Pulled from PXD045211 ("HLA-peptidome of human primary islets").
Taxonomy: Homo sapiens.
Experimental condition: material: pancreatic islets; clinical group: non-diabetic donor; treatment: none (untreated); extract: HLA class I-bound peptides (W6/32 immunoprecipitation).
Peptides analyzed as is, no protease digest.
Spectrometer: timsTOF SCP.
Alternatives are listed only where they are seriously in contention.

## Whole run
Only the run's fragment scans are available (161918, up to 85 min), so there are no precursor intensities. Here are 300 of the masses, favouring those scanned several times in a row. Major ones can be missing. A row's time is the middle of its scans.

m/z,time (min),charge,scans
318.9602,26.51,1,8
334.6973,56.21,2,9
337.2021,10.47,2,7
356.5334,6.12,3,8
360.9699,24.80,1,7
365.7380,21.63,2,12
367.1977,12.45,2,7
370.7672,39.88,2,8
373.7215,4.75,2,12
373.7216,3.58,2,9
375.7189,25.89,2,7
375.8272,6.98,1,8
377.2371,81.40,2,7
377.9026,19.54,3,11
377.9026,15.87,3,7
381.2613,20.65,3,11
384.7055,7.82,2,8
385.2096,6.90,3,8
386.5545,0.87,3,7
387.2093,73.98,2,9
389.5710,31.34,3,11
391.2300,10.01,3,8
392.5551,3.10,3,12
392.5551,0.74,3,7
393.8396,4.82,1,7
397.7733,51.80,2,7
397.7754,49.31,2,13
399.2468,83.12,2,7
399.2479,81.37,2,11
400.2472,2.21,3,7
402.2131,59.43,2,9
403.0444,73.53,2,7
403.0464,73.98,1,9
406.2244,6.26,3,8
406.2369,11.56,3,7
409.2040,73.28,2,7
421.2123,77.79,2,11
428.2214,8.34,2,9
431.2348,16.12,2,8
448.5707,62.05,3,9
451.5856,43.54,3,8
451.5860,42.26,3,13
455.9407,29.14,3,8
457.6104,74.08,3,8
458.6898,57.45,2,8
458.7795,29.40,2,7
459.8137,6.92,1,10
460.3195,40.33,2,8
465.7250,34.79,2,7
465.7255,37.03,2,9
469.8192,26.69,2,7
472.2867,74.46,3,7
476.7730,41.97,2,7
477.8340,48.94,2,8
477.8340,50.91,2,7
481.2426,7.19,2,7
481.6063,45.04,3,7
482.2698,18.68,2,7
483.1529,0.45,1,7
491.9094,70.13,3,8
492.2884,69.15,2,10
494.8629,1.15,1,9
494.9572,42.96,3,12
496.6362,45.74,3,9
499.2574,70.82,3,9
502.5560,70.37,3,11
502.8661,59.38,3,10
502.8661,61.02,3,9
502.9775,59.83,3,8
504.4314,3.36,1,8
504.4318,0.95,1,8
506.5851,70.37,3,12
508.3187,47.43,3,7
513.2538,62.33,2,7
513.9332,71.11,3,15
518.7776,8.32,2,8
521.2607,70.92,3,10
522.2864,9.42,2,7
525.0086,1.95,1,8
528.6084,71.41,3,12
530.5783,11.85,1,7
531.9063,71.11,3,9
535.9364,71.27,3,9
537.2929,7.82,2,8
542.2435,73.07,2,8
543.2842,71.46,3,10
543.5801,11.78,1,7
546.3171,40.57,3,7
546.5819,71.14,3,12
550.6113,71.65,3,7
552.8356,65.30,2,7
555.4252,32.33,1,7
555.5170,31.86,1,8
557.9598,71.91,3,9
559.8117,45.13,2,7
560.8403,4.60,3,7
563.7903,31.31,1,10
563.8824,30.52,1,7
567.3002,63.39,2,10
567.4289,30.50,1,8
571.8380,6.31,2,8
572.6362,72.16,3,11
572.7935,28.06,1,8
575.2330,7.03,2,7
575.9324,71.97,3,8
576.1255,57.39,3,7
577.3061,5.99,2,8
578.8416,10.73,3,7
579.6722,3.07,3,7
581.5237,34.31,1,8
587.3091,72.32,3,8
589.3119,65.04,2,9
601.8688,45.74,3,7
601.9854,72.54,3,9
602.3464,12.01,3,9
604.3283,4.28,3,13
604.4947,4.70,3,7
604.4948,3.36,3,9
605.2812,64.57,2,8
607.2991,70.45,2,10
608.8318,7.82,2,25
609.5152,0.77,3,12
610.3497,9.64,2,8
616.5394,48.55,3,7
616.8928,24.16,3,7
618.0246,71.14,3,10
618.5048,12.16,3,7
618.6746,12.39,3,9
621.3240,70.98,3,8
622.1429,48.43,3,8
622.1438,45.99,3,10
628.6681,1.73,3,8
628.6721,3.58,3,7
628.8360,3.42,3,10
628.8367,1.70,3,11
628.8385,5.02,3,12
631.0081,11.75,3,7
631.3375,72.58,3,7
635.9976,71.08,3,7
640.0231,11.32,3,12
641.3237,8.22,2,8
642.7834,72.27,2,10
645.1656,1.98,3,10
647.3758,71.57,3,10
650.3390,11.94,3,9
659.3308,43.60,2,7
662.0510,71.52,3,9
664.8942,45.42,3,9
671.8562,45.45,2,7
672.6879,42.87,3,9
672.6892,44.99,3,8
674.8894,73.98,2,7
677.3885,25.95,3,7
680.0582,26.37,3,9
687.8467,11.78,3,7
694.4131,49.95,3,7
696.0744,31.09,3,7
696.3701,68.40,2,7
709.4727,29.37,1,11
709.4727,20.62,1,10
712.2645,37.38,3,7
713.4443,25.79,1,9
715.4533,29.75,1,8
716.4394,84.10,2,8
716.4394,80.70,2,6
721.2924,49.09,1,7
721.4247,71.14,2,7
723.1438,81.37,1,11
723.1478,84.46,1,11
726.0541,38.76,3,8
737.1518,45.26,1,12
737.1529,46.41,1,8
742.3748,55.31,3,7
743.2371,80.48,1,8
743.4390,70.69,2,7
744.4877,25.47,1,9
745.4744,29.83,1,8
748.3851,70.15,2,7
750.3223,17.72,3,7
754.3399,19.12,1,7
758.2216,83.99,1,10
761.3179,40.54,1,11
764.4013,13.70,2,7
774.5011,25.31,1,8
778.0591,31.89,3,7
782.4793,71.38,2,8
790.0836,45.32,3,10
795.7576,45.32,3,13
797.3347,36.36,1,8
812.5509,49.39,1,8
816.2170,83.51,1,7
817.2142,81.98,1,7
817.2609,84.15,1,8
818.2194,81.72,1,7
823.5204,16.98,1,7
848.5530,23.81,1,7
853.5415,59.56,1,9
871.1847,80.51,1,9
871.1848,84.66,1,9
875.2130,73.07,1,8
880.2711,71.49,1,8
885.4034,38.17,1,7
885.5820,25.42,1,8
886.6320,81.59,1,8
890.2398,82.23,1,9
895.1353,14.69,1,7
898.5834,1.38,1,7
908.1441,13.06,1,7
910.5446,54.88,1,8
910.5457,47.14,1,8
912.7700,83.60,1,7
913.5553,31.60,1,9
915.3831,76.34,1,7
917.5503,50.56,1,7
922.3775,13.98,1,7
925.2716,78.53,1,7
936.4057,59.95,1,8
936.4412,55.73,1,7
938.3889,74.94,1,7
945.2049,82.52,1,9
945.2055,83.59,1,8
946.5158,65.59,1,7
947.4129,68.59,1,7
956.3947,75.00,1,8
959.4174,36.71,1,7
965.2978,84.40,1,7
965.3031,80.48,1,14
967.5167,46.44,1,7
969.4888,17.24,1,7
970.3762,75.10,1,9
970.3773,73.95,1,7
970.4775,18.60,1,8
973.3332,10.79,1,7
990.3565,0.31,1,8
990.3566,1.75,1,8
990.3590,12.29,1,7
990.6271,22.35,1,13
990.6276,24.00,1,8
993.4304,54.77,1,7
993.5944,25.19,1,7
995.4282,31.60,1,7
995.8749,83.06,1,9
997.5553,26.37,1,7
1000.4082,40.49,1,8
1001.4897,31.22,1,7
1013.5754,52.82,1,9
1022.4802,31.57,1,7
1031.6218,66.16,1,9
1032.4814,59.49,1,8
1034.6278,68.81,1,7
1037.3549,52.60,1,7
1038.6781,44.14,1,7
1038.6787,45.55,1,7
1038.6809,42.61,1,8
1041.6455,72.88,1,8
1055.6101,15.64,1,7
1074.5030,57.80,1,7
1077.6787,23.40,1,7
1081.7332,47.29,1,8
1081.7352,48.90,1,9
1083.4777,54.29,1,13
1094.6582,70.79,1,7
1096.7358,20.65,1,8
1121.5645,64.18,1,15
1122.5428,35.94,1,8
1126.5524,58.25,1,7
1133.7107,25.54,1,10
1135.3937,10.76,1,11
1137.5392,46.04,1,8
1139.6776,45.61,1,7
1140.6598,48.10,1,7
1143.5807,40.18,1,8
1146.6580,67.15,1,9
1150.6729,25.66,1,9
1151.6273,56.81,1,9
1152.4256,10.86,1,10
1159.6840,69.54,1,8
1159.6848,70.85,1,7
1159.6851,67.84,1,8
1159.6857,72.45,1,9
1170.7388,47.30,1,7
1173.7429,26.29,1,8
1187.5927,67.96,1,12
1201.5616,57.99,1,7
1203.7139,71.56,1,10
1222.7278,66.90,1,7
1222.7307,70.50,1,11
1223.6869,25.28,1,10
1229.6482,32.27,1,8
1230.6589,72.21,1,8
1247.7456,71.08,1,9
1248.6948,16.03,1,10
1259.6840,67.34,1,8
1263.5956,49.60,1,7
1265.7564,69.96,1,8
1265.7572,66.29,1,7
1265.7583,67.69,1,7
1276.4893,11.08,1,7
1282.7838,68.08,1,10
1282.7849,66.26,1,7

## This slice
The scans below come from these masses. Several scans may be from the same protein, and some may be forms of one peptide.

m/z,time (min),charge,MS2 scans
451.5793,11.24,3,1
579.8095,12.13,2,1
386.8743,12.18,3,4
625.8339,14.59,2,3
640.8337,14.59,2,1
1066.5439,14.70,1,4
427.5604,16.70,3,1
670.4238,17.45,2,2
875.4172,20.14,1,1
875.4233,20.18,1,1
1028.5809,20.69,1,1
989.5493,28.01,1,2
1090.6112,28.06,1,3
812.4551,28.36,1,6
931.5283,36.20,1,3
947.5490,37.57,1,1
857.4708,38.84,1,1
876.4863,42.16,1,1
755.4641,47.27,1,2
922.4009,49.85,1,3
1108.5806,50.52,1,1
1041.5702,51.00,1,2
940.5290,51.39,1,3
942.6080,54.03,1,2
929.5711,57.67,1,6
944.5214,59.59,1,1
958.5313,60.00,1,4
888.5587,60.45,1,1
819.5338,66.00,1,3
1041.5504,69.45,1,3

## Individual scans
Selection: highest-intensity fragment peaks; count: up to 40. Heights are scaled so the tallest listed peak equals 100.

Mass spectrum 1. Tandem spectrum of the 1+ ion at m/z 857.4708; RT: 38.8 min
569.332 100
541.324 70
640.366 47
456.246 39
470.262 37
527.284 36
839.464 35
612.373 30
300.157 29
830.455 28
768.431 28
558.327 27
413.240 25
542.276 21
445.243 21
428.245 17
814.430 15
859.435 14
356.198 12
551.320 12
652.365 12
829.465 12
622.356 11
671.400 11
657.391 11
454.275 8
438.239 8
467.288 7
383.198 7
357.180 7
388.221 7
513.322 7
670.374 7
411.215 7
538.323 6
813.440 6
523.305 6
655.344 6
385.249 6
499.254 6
Suggested sequence: GEIIGVAQA
Estimated confidence: 0.99
Explained peaks: 300.157 (b_3+); 356.198 (internal-GVAQ); 385.249 (a_4+); 388.221 (y_4+); 413.240 (b_4+); 445.243 (y_5+); 470.262 (b_5+); 551.320 (b_6-H2O+); 558.327 (y_6+); 569.332 (b_6+); 612.373 (a_7+); 622.356 (b_7-H2O+); 640.366 (b_7+); 768.431 (b_8+); 839.464 (precursor-H2O+)

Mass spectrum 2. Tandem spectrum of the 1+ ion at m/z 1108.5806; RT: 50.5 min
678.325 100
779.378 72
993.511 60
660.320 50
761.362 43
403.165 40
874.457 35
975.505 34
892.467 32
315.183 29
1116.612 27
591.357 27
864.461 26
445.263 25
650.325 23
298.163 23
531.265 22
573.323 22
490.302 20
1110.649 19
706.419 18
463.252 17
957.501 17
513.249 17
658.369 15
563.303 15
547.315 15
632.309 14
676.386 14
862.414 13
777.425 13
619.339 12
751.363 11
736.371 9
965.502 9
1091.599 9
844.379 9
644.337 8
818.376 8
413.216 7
Suggested sequence: SEWKFTITP
Estimated confidence: 0.98
Explained peaks: 315.183 (internal-WK); 403.165 (b_3+); 463.252 (internal-FTIT); 490.302 (internal-KFTI); 513.249 (b_4-H2O+); 531.265 (b_4+); 563.303 (internal-WKFT); 660.320 (b_5-H2O+); 678.325 (b_5+); 706.419 (y_6+); 761.362 (b_6-H2O+); 779.378 (b_6+); 864.461 (a_7+); 874.457 (b_7-H2O+); 892.467 (b_7+); 975.505 (b_8-H2O+); 993.511 (b_8+)

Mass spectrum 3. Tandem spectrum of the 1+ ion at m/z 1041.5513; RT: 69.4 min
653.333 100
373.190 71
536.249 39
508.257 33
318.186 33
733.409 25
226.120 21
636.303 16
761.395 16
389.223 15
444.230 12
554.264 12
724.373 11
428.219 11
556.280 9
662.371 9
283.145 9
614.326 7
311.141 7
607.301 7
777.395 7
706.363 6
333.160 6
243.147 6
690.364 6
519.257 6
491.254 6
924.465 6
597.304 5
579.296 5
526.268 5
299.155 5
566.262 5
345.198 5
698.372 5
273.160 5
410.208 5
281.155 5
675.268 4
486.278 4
Suggested sequence: GLFAPQFYV
Estimated confidence: 0.99
Explained peaks: 226.120 (internal-PQ); 281.155 (y_2+); 283.145 (internal-FY-CO); 311.141 (internal-FY); 318.186 (b_3+); 373.190 (internal-PQF); 389.223 (b_4+); 410.208 (y_3-H2O+); 428.219 (y_3+); 444.230 (internal-FAPQ); 486.278 (b_5+); 536.249 (internal-PQFY); 556.280 (y_4+); 597.304 (b_6-NH3+); 614.326 (b_6+); 636.303 (y_5-NH3+); 653.333 (y_5+); 724.373 (y_6+); 733.409 (a_7+); 761.395 (b_7+); 924.465 (b_8+)

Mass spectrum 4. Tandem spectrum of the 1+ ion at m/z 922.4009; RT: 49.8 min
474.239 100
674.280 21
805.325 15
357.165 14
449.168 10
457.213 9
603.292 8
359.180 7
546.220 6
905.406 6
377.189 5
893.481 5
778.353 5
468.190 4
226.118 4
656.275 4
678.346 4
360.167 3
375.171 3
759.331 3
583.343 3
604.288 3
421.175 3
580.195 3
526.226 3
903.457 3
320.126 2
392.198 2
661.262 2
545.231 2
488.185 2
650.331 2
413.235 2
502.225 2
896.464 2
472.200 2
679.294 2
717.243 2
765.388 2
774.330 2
Suggested sequence: DGFEPQMV
Estimated confidence: 0.95
Explained peaks: 226.118 (internal-PQ); 320.126 (b_3+); 357.165 (internal-PQM); 359.180 (y_3-H2O+); 377.189 (y_3+); 421.175 (a_4+); 449.168 (b_4+); 457.213 (y_4-NH3+); 474.239 (y_4+); 502.225 (internal-FEPQ); 546.220 (b_5+); 603.292 (y_5+); 604.288 (y_5+ isotope); 656.275 (b_6-H2O+); 674.280 (b_6+); 805.325 (b_7+)

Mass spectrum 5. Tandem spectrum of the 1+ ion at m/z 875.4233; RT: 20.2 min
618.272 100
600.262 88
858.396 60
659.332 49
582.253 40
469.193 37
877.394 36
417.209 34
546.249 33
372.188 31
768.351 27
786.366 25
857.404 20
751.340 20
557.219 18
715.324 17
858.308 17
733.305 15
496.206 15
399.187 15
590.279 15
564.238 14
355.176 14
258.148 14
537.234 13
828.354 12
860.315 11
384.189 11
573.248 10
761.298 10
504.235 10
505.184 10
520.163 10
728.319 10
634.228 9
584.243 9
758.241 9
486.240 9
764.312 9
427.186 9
Suggested sequence: SELSSNPAA
Estimated confidence: 0.85
Also possible: TLDSSNPAA (prob. 0.10)
More than one peptide fits the precursor and some of the fragments.
Explained peaks under the best match: 258.148 (y_3+); 372.188 (y_4+); 399.187 (b_4-H2O+); 417.209 (b_4+); 504.235 (b_5+); 546.249 (y_6+); 590.279 (a_6+); 600.262 (b_6-H2O+); 618.272 (b_6+); 659.332 (y_7+); 715.324 (b_7+); 768.351 (b_8-H2O+); 786.366 (b_8+); 857.404 (precursor-H2O+); 858.396 (precursor-NH3+)

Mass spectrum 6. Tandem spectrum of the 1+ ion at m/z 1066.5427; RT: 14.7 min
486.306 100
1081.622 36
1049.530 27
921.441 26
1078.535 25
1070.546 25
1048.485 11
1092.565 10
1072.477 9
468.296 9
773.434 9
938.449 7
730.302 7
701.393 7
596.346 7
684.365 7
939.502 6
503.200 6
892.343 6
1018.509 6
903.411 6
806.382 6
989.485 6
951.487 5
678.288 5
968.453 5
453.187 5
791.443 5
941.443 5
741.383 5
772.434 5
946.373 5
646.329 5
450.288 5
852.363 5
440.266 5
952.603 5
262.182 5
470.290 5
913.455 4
Suggested sequence: YMASQPKNK
Estimated confidence: 0.99
Explained peaks: 453.187 (b_4+); 468.296 (y_4-H2O+); 486.306 (y_4+); 678.288 (b_6+); 684.365 (y_6-NH3+); 701.393 (y_6+); 772.434 (y_7+); 806.382 (b_7+); 903.411 (b_8-NH3+); 1049.530 (precursor-NH3+)

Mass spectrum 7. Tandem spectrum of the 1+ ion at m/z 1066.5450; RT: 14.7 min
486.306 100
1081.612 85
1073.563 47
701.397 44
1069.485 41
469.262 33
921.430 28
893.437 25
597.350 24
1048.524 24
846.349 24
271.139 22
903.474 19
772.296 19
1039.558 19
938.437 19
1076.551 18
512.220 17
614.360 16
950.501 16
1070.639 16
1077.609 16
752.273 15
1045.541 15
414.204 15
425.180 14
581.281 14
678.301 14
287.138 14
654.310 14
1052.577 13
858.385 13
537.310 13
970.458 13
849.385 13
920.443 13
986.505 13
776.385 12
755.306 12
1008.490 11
Same precursor as scan 6 and at about the same time. Recurring here: scan 6's b_6+, y_4+ and y_6+.
Suggested sequence: YMASQPKNK
Estimated confidence: 0.99
Explained peaks: 287.138 (internal-ASQ); 486.306 (y_4+); 597.350 (y_5-NH3+); 614.360 (y_5+); 678.301 (b_6+); 701.397 (y_6+); 903.474 (y_8+); 920.443 (b_8+); 1048.524 (precursor-H2O+)

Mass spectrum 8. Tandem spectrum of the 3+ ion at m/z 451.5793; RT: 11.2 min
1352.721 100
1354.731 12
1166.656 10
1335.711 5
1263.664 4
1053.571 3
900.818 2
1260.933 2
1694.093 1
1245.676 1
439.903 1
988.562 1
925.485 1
Suggested sequence: unknown

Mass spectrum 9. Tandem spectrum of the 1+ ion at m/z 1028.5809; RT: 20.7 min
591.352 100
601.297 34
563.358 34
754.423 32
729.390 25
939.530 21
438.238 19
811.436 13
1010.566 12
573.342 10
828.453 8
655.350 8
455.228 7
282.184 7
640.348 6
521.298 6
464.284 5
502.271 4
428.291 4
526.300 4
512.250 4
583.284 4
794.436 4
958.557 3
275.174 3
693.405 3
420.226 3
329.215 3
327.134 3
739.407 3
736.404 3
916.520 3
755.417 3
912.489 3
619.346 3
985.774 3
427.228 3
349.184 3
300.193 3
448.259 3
Suggested sequence: VTVKYYGKA
Estimated confidence: 0.99
Explained peaks: 275.174 (y_3+); 300.193 (b_3+); 327.134 (internal-YY); 329.215 (internal-TVK); 349.184 (internal-YGK); 420.226 (y_4-H2O+); 428.291 (b_4+); 438.238 (y_4+); 455.228 (internal-KYY); 512.250 (internal-KYYG); 563.358 (a_5+); 573.342 (b_5-H2O+); 591.352 (b_5+); 601.297 (y_5+); 729.390 (y_6+); 736.404 (b_6-H2O+); 754.423 (b_6+); 755.417 (b_6+ isotope); 794.436 (b_7-NH3+); 811.436 (b_7+); 828.453 (y_7+); 912.489 (y_8-NH3+); 939.530 (b_8+); 1010.566 (precursor-H2O+)

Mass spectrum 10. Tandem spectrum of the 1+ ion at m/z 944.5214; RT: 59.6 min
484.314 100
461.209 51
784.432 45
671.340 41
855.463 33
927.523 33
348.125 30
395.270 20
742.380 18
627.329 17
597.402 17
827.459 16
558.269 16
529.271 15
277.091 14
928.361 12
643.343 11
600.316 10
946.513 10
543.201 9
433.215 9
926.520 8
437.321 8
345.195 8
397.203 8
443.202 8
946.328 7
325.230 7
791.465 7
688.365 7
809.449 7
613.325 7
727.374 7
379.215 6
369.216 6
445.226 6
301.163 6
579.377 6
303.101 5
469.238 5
Suggested sequence: M(ox)EALPLLAA
Estimated confidence: 0.75
Also possible: DTMLPLALA (prob. 0.20)
More than one peptide fits the precursor and some of the fragments.
Explained peaks under the best match: 277.091 (b_2+); 348.125 (b_3+); 395.270 (internal-ALPL); 433.215 (a_4+); 437.321 (internal-LPLL); 443.202 (b_4-H2O+); 461.209 (b_4+); 484.314 (y_5+); 558.269 (b_5+); 597.402 (y_6+); 643.343 (a_6+); 671.340 (b_6+); 784.432 (b_7+); 791.465 (b_8-CH4SO+); 855.463 (b_8+); 926.520 (precursor-H2O+)

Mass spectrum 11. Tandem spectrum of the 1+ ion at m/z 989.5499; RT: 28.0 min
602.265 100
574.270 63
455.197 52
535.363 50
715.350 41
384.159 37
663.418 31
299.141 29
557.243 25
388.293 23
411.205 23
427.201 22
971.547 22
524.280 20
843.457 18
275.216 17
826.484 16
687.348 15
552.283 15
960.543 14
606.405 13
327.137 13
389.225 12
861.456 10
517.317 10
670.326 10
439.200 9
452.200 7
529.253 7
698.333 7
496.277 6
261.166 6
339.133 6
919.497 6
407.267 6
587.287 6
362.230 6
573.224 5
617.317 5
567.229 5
Suggested sequence: YYGAFIKK
Estimated confidence: 0.99
Explained peaks: 261.166 (internal-FI); 275.216 (y_2+); 299.141 (a_2+); 327.137 (b_2+); 384.159 (b_3+); 388.293 (y_3+); 389.225 (internal-GAFI); 427.201 (a_4+); 439.200 (internal-YGAF); 455.197 (b_4+); 535.363 (y_4+); 574.270 (a_5+); 602.265 (b_5+); 606.405 (y_5+); 663.418 (y_6+); 687.348 (a_6+); 715.350 (b_6+); 826.484 (y_7+); 843.457 (b_7+); 971.547 (precursor-H2O+)

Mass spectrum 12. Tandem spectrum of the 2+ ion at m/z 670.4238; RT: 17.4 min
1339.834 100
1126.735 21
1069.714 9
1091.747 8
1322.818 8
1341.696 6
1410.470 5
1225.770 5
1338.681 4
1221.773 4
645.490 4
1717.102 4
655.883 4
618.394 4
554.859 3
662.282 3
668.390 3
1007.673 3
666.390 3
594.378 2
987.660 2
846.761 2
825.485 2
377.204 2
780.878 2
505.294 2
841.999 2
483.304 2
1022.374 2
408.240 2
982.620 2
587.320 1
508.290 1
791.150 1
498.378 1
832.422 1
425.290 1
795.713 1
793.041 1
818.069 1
Suggested sequence: NVGPLIIKKKET
Estimated confidence: 0.99
Explained peaks: 377.204 (y_3+); 498.378 (internal-IKKK); 505.294 (y_4+); 554.859 (y_10-H2O++); 594.378 (b_6+); 1069.714 (y_9+); 1091.747 (b_10+); 1126.735 (y_10+); 1225.770 (y_11+); 1339.834 (precursor+)

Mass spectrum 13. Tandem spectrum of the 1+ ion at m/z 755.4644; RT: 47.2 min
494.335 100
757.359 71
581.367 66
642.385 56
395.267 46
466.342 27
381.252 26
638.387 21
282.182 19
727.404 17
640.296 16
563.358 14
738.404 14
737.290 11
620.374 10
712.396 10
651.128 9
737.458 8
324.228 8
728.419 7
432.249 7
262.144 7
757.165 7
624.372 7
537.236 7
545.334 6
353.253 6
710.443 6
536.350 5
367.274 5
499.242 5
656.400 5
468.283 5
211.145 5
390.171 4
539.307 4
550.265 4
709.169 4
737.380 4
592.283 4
Suggested sequence: IPIAVSGV
Estimated confidence: 0.99
Explained peaks: 211.145 (b_2+); 262.144 (y_3+); 282.182 (internal-PIA); 324.228 (b_3+); 367.274 (a_4+); 381.252 (internal-PIAV); 395.267 (b_4+); 432.249 (y_5+); 466.342 (a_5+); 468.283 (internal-PIAVS); 494.335 (b_5+); 545.334 (y_6+); 563.358 (b_6-H2O+); 581.367 (b_6+); 620.374 (b_7-H2O+); 624.372 (y_7-H2O+); 638.387 (b_7+); 642.385 (y_7+); 737.458 (precursor-H2O+)

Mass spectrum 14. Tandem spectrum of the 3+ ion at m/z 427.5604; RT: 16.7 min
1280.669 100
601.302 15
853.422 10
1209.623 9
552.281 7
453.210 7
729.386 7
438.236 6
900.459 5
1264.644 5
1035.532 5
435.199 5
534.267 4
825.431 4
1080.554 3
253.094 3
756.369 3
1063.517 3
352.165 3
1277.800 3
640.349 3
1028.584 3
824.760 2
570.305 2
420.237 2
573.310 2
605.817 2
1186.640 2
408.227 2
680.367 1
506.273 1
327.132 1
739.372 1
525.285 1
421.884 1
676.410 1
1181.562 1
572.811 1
Against scan 9, the neutral mass is about 252.09 Da heavier. Recurring here: scan 9's y_4+, y_5+ and y_6+. Shifted by that mass: scan 9's b_3+ to 552.281 (b_5+ here), b_4+ to 680.367 (b_6+ here), b_7+ to 1063.517 (b_9+ here).
Suggested sequence: HDVTVKYYGKA
Estimated confidence: 0.99
Explained peaks: 253.094 (b_2+); 352.165 (b_3+); 421.884 (precursor-NH3+++); 435.199 (b_4-H2O+); 438.236 (y_4+); 453.210 (b_4+); 506.273 (y_9-NH3++); 534.267 (b_5-H2O+); 552.281 (b_5+); 601.302 (y_5+); 680.367 (b_6+); 729.386 (y_6+); 825.431 (b_7-H2O+); 1028.584 (y_9+); 1035.532 (a_9+); 1063.517 (b_9+); 1280.669 (precursor+)

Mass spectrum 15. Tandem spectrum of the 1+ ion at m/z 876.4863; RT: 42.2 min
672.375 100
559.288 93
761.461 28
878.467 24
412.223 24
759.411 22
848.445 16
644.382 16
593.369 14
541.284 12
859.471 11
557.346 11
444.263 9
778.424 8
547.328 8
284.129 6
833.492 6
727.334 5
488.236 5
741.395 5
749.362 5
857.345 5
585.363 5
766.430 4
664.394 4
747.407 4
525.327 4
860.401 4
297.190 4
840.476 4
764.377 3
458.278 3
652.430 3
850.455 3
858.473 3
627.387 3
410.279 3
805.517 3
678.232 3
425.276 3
Suggested sequence: DPAKFISV
Estimated confidence: 0.99
Explained peaks: 284.129 (b_3+); 297.190 (internal-PAK); 412.223 (b_4+); 444.263 (internal-PAKF); 541.284 (b_5-H2O+); 557.346 (internal-PAKFI); 559.288 (b_5+); 593.369 (y_5+); 644.382 (a_6+); 664.394 (y_6+); 672.375 (b_6+); 741.395 (b_7-H2O+); 759.411 (b_7+); 761.461 (y_7+); 858.473 (precursor-H2O+); 859.471 (precursor-NH3+)

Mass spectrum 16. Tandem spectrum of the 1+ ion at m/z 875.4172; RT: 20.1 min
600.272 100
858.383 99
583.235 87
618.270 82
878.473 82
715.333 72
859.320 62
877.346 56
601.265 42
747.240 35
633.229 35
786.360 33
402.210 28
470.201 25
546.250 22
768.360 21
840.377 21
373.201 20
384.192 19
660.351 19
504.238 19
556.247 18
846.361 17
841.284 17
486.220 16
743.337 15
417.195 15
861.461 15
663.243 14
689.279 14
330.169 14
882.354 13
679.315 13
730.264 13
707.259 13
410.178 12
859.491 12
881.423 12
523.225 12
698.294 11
The same precursor as scan 5 and at about the same time. Recurring here: scan 5's b_5+, b_6+, b_7+, b_8+ and y_6+.
Suggested sequence: SELSSNPAA
Estimated confidence: 0.70
Also possible: TLDSSNPAA (prob. 0.30)
More than one peptide fits the precursor and some of the fragments.
Explained peaks under the best match: 330.169 (b_3+); 417.195 (b_4+); 486.220 (b_5-H2O+); 504.238 (b_5+); 546.250 (y_6+); 600.272 (b_6-H2O+); 601.265 (b_6-H2O+ isotope); 618.270 (b_6+); 698.294 (b_7-NH3+); 715.333 (b_7+); 768.360 (b_8-H2O+); 786.360 (b_8+); 858.383 (precursor-NH3+)

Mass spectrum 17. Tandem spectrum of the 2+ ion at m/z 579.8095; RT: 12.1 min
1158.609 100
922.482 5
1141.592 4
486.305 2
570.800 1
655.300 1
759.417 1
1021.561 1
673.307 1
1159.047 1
Suggested sequence: HVYSWPKNK
Estimated confidence: 0.90
Explained peaks: 486.305 (y_4+); 570.800 (precursor-H2O++); 655.300 (b_5-H2O+); 673.307 (b_5+); 759.417 (y_6+); 922.482 (y_7+); 1158.609 (precursor+)

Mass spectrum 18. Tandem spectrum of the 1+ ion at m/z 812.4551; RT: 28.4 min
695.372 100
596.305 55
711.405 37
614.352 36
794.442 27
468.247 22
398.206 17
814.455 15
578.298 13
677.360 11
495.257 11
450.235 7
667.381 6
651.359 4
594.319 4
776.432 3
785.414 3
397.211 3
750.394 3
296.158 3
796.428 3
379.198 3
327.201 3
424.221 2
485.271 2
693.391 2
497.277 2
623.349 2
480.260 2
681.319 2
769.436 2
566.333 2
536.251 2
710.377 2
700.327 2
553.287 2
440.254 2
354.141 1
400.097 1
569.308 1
Suggested sequence: TPPTAQVV
Estimated confidence: 0.99
Explained peaks: 296.158 (b_3+); 327.201 (y_3-H2O+); 379.198 (b_4-H2O+); 397.211 (b_4+); 398.206 (internal-PTAQ); 440.254 (a_5+); 450.235 (b_5-H2O+); 468.247 (b_5+); 495.257 (internal-PPTAQ); 497.277 (internal-PTAQV); 578.298 (b_6-H2O+); 594.319 (internal-PPTAQV); 596.305 (b_6+); 614.352 (y_6+); 667.381 (a_7+); 677.360 (b_7-H2O+); 693.391 (y_7-H2O+); 695.372 (b_7+); 711.405 (y_7+); 794.442 (precursor-H2O+)

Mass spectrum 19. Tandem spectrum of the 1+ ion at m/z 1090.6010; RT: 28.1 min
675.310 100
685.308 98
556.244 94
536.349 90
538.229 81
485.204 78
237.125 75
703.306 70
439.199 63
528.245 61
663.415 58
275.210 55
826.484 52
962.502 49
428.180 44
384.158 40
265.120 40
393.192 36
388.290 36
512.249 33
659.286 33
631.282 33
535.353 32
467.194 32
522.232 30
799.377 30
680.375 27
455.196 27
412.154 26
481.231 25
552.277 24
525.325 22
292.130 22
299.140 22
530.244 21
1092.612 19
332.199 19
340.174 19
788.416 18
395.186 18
Against scan 11, this peptide measures about 101.05 Da heavier. Recurring here: that scan's y_2+, y_3+, y_4+, y_6+ and y_7+. Moved by the same mass: that scan's b_2+ to 428.180 (b_3+ here), b_3+ to 485.204 (b_4+ here), b_4+ to 556.244 (b_5+ here), b_5+ to 703.306 (b_6+ here).
Suggested sequence: TYYGAFIKK
Estimated confidence: 0.99
Explained peaks: 237.125 (a_2+); 265.120 (b_2+); 275.210 (y_2+); 292.130 (internal-YGA); 332.199 (internal-AFI); 384.158 (internal-YYG); 388.290 (y_3+); 428.180 (b_3+); 439.199 (internal-YGAF); 455.196 (internal-YYGA); 467.194 (b_4-H2O+); 485.204 (b_4+); 528.245 (a_5+); 535.353 (y_4+); 538.229 (b_5-H2O+); 556.244 (b_5+); 663.415 (y_6+); 675.310 (a_6+); 685.308 (b_6-H2O+); 703.306 (b_6+); 826.484 (y_7+)

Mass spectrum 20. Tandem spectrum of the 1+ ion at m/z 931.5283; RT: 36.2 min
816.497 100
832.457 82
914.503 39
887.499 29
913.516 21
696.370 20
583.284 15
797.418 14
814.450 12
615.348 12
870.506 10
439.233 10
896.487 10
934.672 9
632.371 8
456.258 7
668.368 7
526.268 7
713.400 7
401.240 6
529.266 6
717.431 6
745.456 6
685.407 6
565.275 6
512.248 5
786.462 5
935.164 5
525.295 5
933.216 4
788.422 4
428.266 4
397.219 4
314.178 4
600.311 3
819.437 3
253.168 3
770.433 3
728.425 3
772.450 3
Suggested sequence: DALRSGLTV
Estimated confidence: 0.99
Explained peaks: 428.266 (a_4+); 439.233 (b_4-NH3+); 456.258 (b_4+); 526.268 (b_5-NH3+); 583.284 (b_6-NH3+); 600.311 (b_6+); 615.348 (y_6-NH3+); 632.371 (y_6+); 685.407 (a_7+); 696.370 (b_7-NH3+); 713.400 (b_7+); 728.425 (y_7-NH3+); 745.456 (y_7+); 797.418 (b_8-NH3+); 814.450 (b_8+); 816.497 (y_8+); 913.516 (precursor-H2O+); 914.503 (precursor-NH3+)

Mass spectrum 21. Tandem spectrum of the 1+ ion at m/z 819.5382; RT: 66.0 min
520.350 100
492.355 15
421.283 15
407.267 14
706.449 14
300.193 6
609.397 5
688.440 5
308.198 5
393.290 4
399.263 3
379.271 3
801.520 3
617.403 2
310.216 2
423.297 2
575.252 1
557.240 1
Suggested sequence: LPPLVPAI
Estimated confidence: 0.99
Explained peaks: 300.193 (y_3+); 308.198 (b_3+); 310.216 (internal-PLV); 393.290 (a_4+); 399.263 (y_4+); 407.267 (internal-PPLV); 421.283 (b_4+); 492.355 (a_5+); 520.350 (b_5+); 609.397 (y_6+); 617.403 (b_6+); 688.440 (b_7+); 706.449 (y_7+); 801.520 (precursor-H2O+)

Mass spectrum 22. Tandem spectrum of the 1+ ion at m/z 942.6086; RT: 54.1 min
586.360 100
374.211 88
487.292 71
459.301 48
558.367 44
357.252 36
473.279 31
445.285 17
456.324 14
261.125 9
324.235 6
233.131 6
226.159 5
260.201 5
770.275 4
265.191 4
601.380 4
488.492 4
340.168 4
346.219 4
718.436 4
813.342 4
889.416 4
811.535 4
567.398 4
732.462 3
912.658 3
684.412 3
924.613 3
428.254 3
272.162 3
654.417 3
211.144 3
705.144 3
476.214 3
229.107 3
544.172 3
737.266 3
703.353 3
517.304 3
Suggested sequence: LPYLVPKL
Estimated confidence: 0.99
Explained peaks: 211.144 (b_2+); 226.159 (internal-PK); 233.131 (internal-PY-CO); 260.201 (y_2+); 261.125 (internal-PY); 346.219 (a_3+); 357.252 (y_3+); 374.211 (b_3+); 456.324 (y_4+); 459.301 (a_4+); 473.279 (internal-PYLV); 487.292 (b_4+); 558.367 (a_5+); 586.360 (b_5+); 732.462 (y_6+); 811.535 (b_7+); 924.613 (precursor-H2O+)

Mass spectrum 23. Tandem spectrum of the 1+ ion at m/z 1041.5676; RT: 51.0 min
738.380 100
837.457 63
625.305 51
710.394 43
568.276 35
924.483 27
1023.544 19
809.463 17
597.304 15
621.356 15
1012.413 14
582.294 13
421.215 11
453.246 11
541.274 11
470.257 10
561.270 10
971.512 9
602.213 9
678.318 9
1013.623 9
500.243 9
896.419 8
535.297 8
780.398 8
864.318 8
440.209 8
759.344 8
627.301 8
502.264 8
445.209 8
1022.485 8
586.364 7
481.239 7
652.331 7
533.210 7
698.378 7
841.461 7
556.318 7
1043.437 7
Suggested sequence: KEYFGIVSV
Estimated confidence: 0.99
Explained peaks: 421.215 (b_3+); 481.239 (internal-YFGI); 568.276 (b_4+); 597.304 (a_5+); 621.356 (y_6+); 625.305 (b_5+); 710.394 (a_6+); 738.380 (b_6+); 809.463 (a_7+); 837.457 (b_7+); 924.483 (b_8+); 1023.544 (precursor-H2O+)

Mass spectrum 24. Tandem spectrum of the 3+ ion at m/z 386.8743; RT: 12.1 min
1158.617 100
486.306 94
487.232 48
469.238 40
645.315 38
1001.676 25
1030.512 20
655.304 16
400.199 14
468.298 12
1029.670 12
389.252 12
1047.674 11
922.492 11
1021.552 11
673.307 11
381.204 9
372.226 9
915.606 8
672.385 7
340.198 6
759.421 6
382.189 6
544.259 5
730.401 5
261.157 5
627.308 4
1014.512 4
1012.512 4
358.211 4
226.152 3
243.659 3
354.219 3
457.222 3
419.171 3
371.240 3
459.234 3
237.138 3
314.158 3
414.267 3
The same neutral mass as scan 17, at another charge and at about the same time. The peaks in common include that scan's b_5+, y_4+, y_6+ and y_7+.
Suggested sequence: HVYSWPKNK
Estimated confidence: 0.99
Explained peaks: 226.152 (internal-PK); 237.138 (b_2+); 243.659 (y_4++); 261.157 (y_2+); 340.198 (internal-PKN); 371.240 (y_3-H2O+); 372.226 (y_3-NH3+); 381.204 (precursor-NH3+++); 382.189 (b_3-H2O+); 389.252 (y_3+); 400.199 (b_3+); 459.234 (a_4+); 468.298 (y_4-H2O+); 486.306 (y_4+); 487.232 (b_4+); 645.315 (a_5+); 655.304 (b_5-H2O+); 672.385 (y_5+); 673.307 (b_5+); 759.421 (y_6+); 922.492 (y_7+); 1012.512 (b_8+); 1021.552 (y_8+); 1158.617 (precursor+)

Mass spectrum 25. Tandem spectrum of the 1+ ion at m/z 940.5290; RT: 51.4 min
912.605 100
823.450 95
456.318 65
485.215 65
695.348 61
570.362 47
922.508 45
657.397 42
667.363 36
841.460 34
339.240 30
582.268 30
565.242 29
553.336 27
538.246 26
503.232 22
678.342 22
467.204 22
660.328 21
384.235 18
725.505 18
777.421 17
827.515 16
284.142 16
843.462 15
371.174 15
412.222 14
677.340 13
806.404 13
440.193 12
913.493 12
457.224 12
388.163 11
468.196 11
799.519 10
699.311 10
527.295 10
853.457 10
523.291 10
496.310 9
Suggested sequence: PWSNPLKV
Estimated confidence: 0.99
Explained peaks: 284.142 (b_2+); 339.240 (internal-PLK); 371.174 (b_3+); 388.163 (internal-WSN); 412.222 (internal-SNPL); 456.318 (y_4+); 457.224 (a_4+); 467.204 (b_4-H2O+); 468.196 (b_4-NH3+); 485.215 (b_4+); 553.336 (y_5-NH3+); 565.242 (b_5-NH3+); 570.362 (y_5+); 582.268 (b_5+); 657.397 (y_6+); 667.363 (a_6+); 677.340 (b_6-H2O+); 678.342 (b_6-NH3+); 695.348 (b_6+); 806.404 (b_7-NH3+); 823.450 (b_7+); 843.462 (y_7+); 922.508 (precursor-H2O+)

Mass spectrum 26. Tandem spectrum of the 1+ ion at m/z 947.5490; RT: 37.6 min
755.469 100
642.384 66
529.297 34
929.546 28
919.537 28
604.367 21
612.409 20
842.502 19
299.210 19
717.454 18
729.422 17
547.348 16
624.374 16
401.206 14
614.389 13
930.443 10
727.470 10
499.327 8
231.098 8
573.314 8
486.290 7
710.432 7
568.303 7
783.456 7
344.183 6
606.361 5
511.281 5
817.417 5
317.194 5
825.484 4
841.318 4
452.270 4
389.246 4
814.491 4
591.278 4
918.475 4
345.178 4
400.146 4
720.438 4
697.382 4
Suggested sequence: TEIGKLLSS
Estimated confidence: 0.99
Explained peaks: 231.098 (b_2+); 299.210 (internal-IGK); 344.183 (b_3+); 401.206 (b_4+); 529.297 (b_5+); 547.348 (y_5+); 604.367 (y_6+); 614.389 (a_6+); 624.374 (b_6-H2O+); 642.384 (b_6+); 717.454 (y_7+); 727.470 (a_7+); 755.469 (b_7+); 842.502 (b_8+)

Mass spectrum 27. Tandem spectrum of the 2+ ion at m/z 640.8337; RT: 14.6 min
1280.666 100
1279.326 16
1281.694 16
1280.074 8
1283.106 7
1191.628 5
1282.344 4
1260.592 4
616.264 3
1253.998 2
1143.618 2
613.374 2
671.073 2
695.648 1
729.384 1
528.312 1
Suggested sequence: HDVTVKYYGKA
Estimated confidence: 0.90
Explained peaks: 729.384 (y_6+); 1143.618 (y_10+); 1191.628 (b_10+); 1280.666 (precursor+)

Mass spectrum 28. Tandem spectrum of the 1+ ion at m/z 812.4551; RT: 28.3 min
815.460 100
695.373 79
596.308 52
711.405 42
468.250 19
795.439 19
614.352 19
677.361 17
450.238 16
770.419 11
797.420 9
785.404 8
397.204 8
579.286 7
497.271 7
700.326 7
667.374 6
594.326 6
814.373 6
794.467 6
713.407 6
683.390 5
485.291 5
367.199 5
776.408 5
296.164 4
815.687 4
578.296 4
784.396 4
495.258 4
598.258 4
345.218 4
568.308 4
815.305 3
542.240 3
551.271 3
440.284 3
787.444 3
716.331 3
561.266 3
Same precursor as scan 18 and at about the same time. Recurring here: scan 18's b_3+, b_4+, b_5+, b_6+, b_7+, y_6+ and y_7+.
Suggested sequence: TPPTAQVV
Estimated confidence: 0.99
Explained peaks: 296.164 (b_3+); 345.218 (y_3+); 367.199 (internal-PPTA); 397.204 (b_4+); 450.238 (b_5-H2O+); 468.250 (b_5+); 495.258 (internal-PPTAQ); 497.271 (internal-PTAQV); 568.308 (a_6+); 578.296 (b_6-H2O+); 579.286 (b_6-NH3+); 594.326 (internal-PPTAQV); 596.308 (b_6+); 614.352 (y_6+); 667.374 (a_7+); 677.361 (b_7-H2O+); 695.373 (b_7+); 711.405 (y_7+); 794.467 (precursor-H2O+); 795.439 (precursor-NH3+)

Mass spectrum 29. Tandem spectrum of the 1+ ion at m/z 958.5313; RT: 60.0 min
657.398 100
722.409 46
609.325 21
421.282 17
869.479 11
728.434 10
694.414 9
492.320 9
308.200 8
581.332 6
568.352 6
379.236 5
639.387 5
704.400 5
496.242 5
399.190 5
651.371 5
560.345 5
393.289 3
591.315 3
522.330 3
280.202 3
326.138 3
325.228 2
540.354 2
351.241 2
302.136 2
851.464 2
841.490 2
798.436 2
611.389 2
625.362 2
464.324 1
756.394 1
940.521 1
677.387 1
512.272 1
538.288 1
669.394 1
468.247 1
Suggested sequence: TEAPPIIFA
Estimated confidence: 0.99
Explained peaks: 302.136 (b_3+); 308.200 (internal-PPI); 379.236 (internal-APPI); 399.190 (b_4+); 421.282 (internal-PPII); 468.247 (a_5+); 496.242 (b_5+); 560.345 (y_5+); 568.352 (internal-PPIIF); 581.332 (a_6+); 591.315 (b_6-H2O+); 609.325 (b_6+); 657.398 (y_6+); 694.414 (a_7+); 704.400 (b_7-H2O+); 722.409 (b_7+); 728.434 (y_7+); 841.490 (a_8+); 851.464 (b_8-H2O+); 869.479 (b_8+); 940.521 (precursor-H2O+)

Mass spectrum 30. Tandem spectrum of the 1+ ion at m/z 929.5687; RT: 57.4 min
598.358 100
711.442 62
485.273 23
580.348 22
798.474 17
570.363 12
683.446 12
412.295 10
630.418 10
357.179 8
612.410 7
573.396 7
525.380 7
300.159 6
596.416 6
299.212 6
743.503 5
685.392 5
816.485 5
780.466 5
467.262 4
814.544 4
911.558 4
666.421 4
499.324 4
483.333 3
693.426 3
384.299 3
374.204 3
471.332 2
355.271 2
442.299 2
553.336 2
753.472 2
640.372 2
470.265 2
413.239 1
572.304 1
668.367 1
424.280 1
Suggested sequence: DALGKLISI
Estimated confidence: 0.99
Explained peaks: 299.212 (internal-LGK); 300.159 (b_3+); 355.271 (internal-KLI); 357.179 (b_4+); 412.295 (internal-LGKL); 442.299 (internal-KLIS); 467.262 (b_5-H2O+); 485.273 (b_5+); 570.363 (a_6+); 573.396 (y_5+); 580.348 (b_6-H2O+); 598.358 (b_6+); 612.410 (y_6-H2O+); 630.418 (y_6+); 683.446 (a_7+); 693.426 (b_7-H2O+); 711.442 (b_7+); 743.503 (y_7+); 780.466 (b_8-H2O+); 798.474 (b_8+); 814.544 (y_8+); 911.558 (precursor-H2O+)

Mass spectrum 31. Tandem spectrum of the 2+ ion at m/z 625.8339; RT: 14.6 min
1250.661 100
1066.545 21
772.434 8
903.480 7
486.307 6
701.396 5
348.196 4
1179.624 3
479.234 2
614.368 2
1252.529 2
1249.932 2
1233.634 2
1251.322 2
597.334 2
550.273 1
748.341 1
Relative to scan 7, this peptide measures about 184.12 Da heavier. Shared peaks include that scan's y_4+, y_5+, y_6+ and y_8+.
Suggested sequence: ALYMASQPKNK
Estimated confidence: 0.99
Explained peaks: 348.196 (b_3+); 479.234 (b_4+); 486.307 (y_4+); 550.273 (b_5+); 597.334 (y_5-NH3+); 614.368 (y_5+); 701.396 (y_6+); 748.341 (b_7-NH3+); 772.434 (y_7+); 903.480 (y_8+); 1066.545 (y_9+); 1179.624 (y_10+); 1250.661 (precursor+)

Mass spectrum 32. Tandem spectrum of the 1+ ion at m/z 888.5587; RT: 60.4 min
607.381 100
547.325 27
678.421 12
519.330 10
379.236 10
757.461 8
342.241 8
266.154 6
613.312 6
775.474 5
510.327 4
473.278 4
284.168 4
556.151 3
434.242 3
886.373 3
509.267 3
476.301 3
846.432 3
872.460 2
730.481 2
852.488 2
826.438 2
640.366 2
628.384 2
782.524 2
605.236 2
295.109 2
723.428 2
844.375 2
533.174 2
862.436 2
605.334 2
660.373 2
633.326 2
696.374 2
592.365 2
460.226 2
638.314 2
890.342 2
Suggested sequence: LPAPPAPLL
Estimated confidence: 0.99
Explained peaks: 266.154 (internal-PAP); 342.241 (y_3+); 379.236 (b_4+); 434.242 (internal-PAPPA); 510.327 (y_5+); 519.330 (a_6+); 547.325 (b_6+); 607.381 (y_6+); 678.421 (y_7+); 757.461 (b_8+); 775.474 (y_8+)

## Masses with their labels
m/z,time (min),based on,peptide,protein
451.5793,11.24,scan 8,unknown,-
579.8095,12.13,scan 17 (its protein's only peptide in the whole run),HVYSWPKNK,TRAF3IP2 (rests on one peptide)
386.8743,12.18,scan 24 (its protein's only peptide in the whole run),HVYSWPKNK,TRAF3IP2 (rests on one peptide)
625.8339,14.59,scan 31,ALYMASQPKNK,COX7A2L
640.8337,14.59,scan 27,HDVTVKYYGKA,PM20D2
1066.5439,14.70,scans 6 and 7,YMASQPKNK,COX7A2L
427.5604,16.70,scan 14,HDVTVKYYGKA,PM20D2
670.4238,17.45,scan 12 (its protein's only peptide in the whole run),NVGPLIIKKKET,CISD1 (rests on one peptide)
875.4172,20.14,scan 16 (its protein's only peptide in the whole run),SELSSNPAA (uncertain),"OGA, if the peptide is right (rests on one peptide)"
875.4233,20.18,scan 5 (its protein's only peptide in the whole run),SELSSNPAA,OGA (rests on one peptide)
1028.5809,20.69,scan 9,VTVKYYGKA,PM20D2
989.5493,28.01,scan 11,YYGAFIKK,TNIK (or a close relative)
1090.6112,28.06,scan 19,TYYGAFIKK,TNIK (or a close relative)
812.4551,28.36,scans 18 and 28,TPPTAQVV,CAPZA1
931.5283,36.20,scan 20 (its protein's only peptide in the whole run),DALRSGLTV,PDCD4 (rests on one peptide)
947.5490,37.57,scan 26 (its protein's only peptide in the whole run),TEIGKLLSS,DTYMK (rests on one peptide)
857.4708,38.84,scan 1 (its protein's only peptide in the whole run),GEIIGVAQA,PDE11A (rests on one peptide)
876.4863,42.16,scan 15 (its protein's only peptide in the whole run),DPAKFISV,GPN2 (rests on one peptide)
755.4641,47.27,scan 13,IPIAVSGV,GCN1
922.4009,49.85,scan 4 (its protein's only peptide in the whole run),DGFEPQMV,TRAPPC12 (rests on one peptide)
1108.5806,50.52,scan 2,SEWKFTITP,CAPZA1 (or a close relative)
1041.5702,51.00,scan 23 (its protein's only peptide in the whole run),KEYFGIVSV,GINM1 (rests on one peptide)
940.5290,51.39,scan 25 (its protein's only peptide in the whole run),PWSNPLKV,THUMPD3 (rests on one peptide)
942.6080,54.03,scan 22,LPYLVPKL,GCN1
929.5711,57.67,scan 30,DALGKLISI,GCN1
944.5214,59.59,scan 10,M(ox)EALPLLAA (uncertain),"PRDX4, if the peptide is right"
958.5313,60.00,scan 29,TEAPPIIFA,COX7A2L
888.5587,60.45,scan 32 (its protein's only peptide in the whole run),LPAPPAPLL,CHRD (rests on one peptide)
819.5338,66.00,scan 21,LPPLVPAI,GCN1
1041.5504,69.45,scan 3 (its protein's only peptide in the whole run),GLFAPQFYV,SKIL (rests on one peptide)

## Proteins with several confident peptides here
- Scans 2, 18 and 28: 2 peptides of F-actin-capping protein subunit alpha-1 (CAPZA1, P52907). These scans cover residues 175-189 of its 286 residues. 1 of the peptides could also come from a close relative.
- Scans 6, 7, 29 and 31: 3 peptides of Cytochrome c oxidase subunit 7A2-like, mitochondrial (COX7A2L, O14548). These scans cover residues 32-40 and 104-114 of its 114 residues.
- Scans 9, 14 and 27: 2 peptides of Xaa-Arg dipeptidase (PM20D2, Q8IYS1). These scans cover residues 204-214 of its 436 residues.
- Scans 11 and 19: 2 peptides of TRAF2 and NCK-interacting protein kinase (TNIK, Q9UKE5). These scans cover residues 84-92 of its 1360 residues. Each could also come from a close relative.
- Scans 13, 21, 22 and 30: 4 peptides of Stalled ribosome sensor GCN1 (GCN1, Q92616). These scans cover residues 1363-1370, 2077-2084, 2369-2377 and 2522-2529 of its 2671 residues.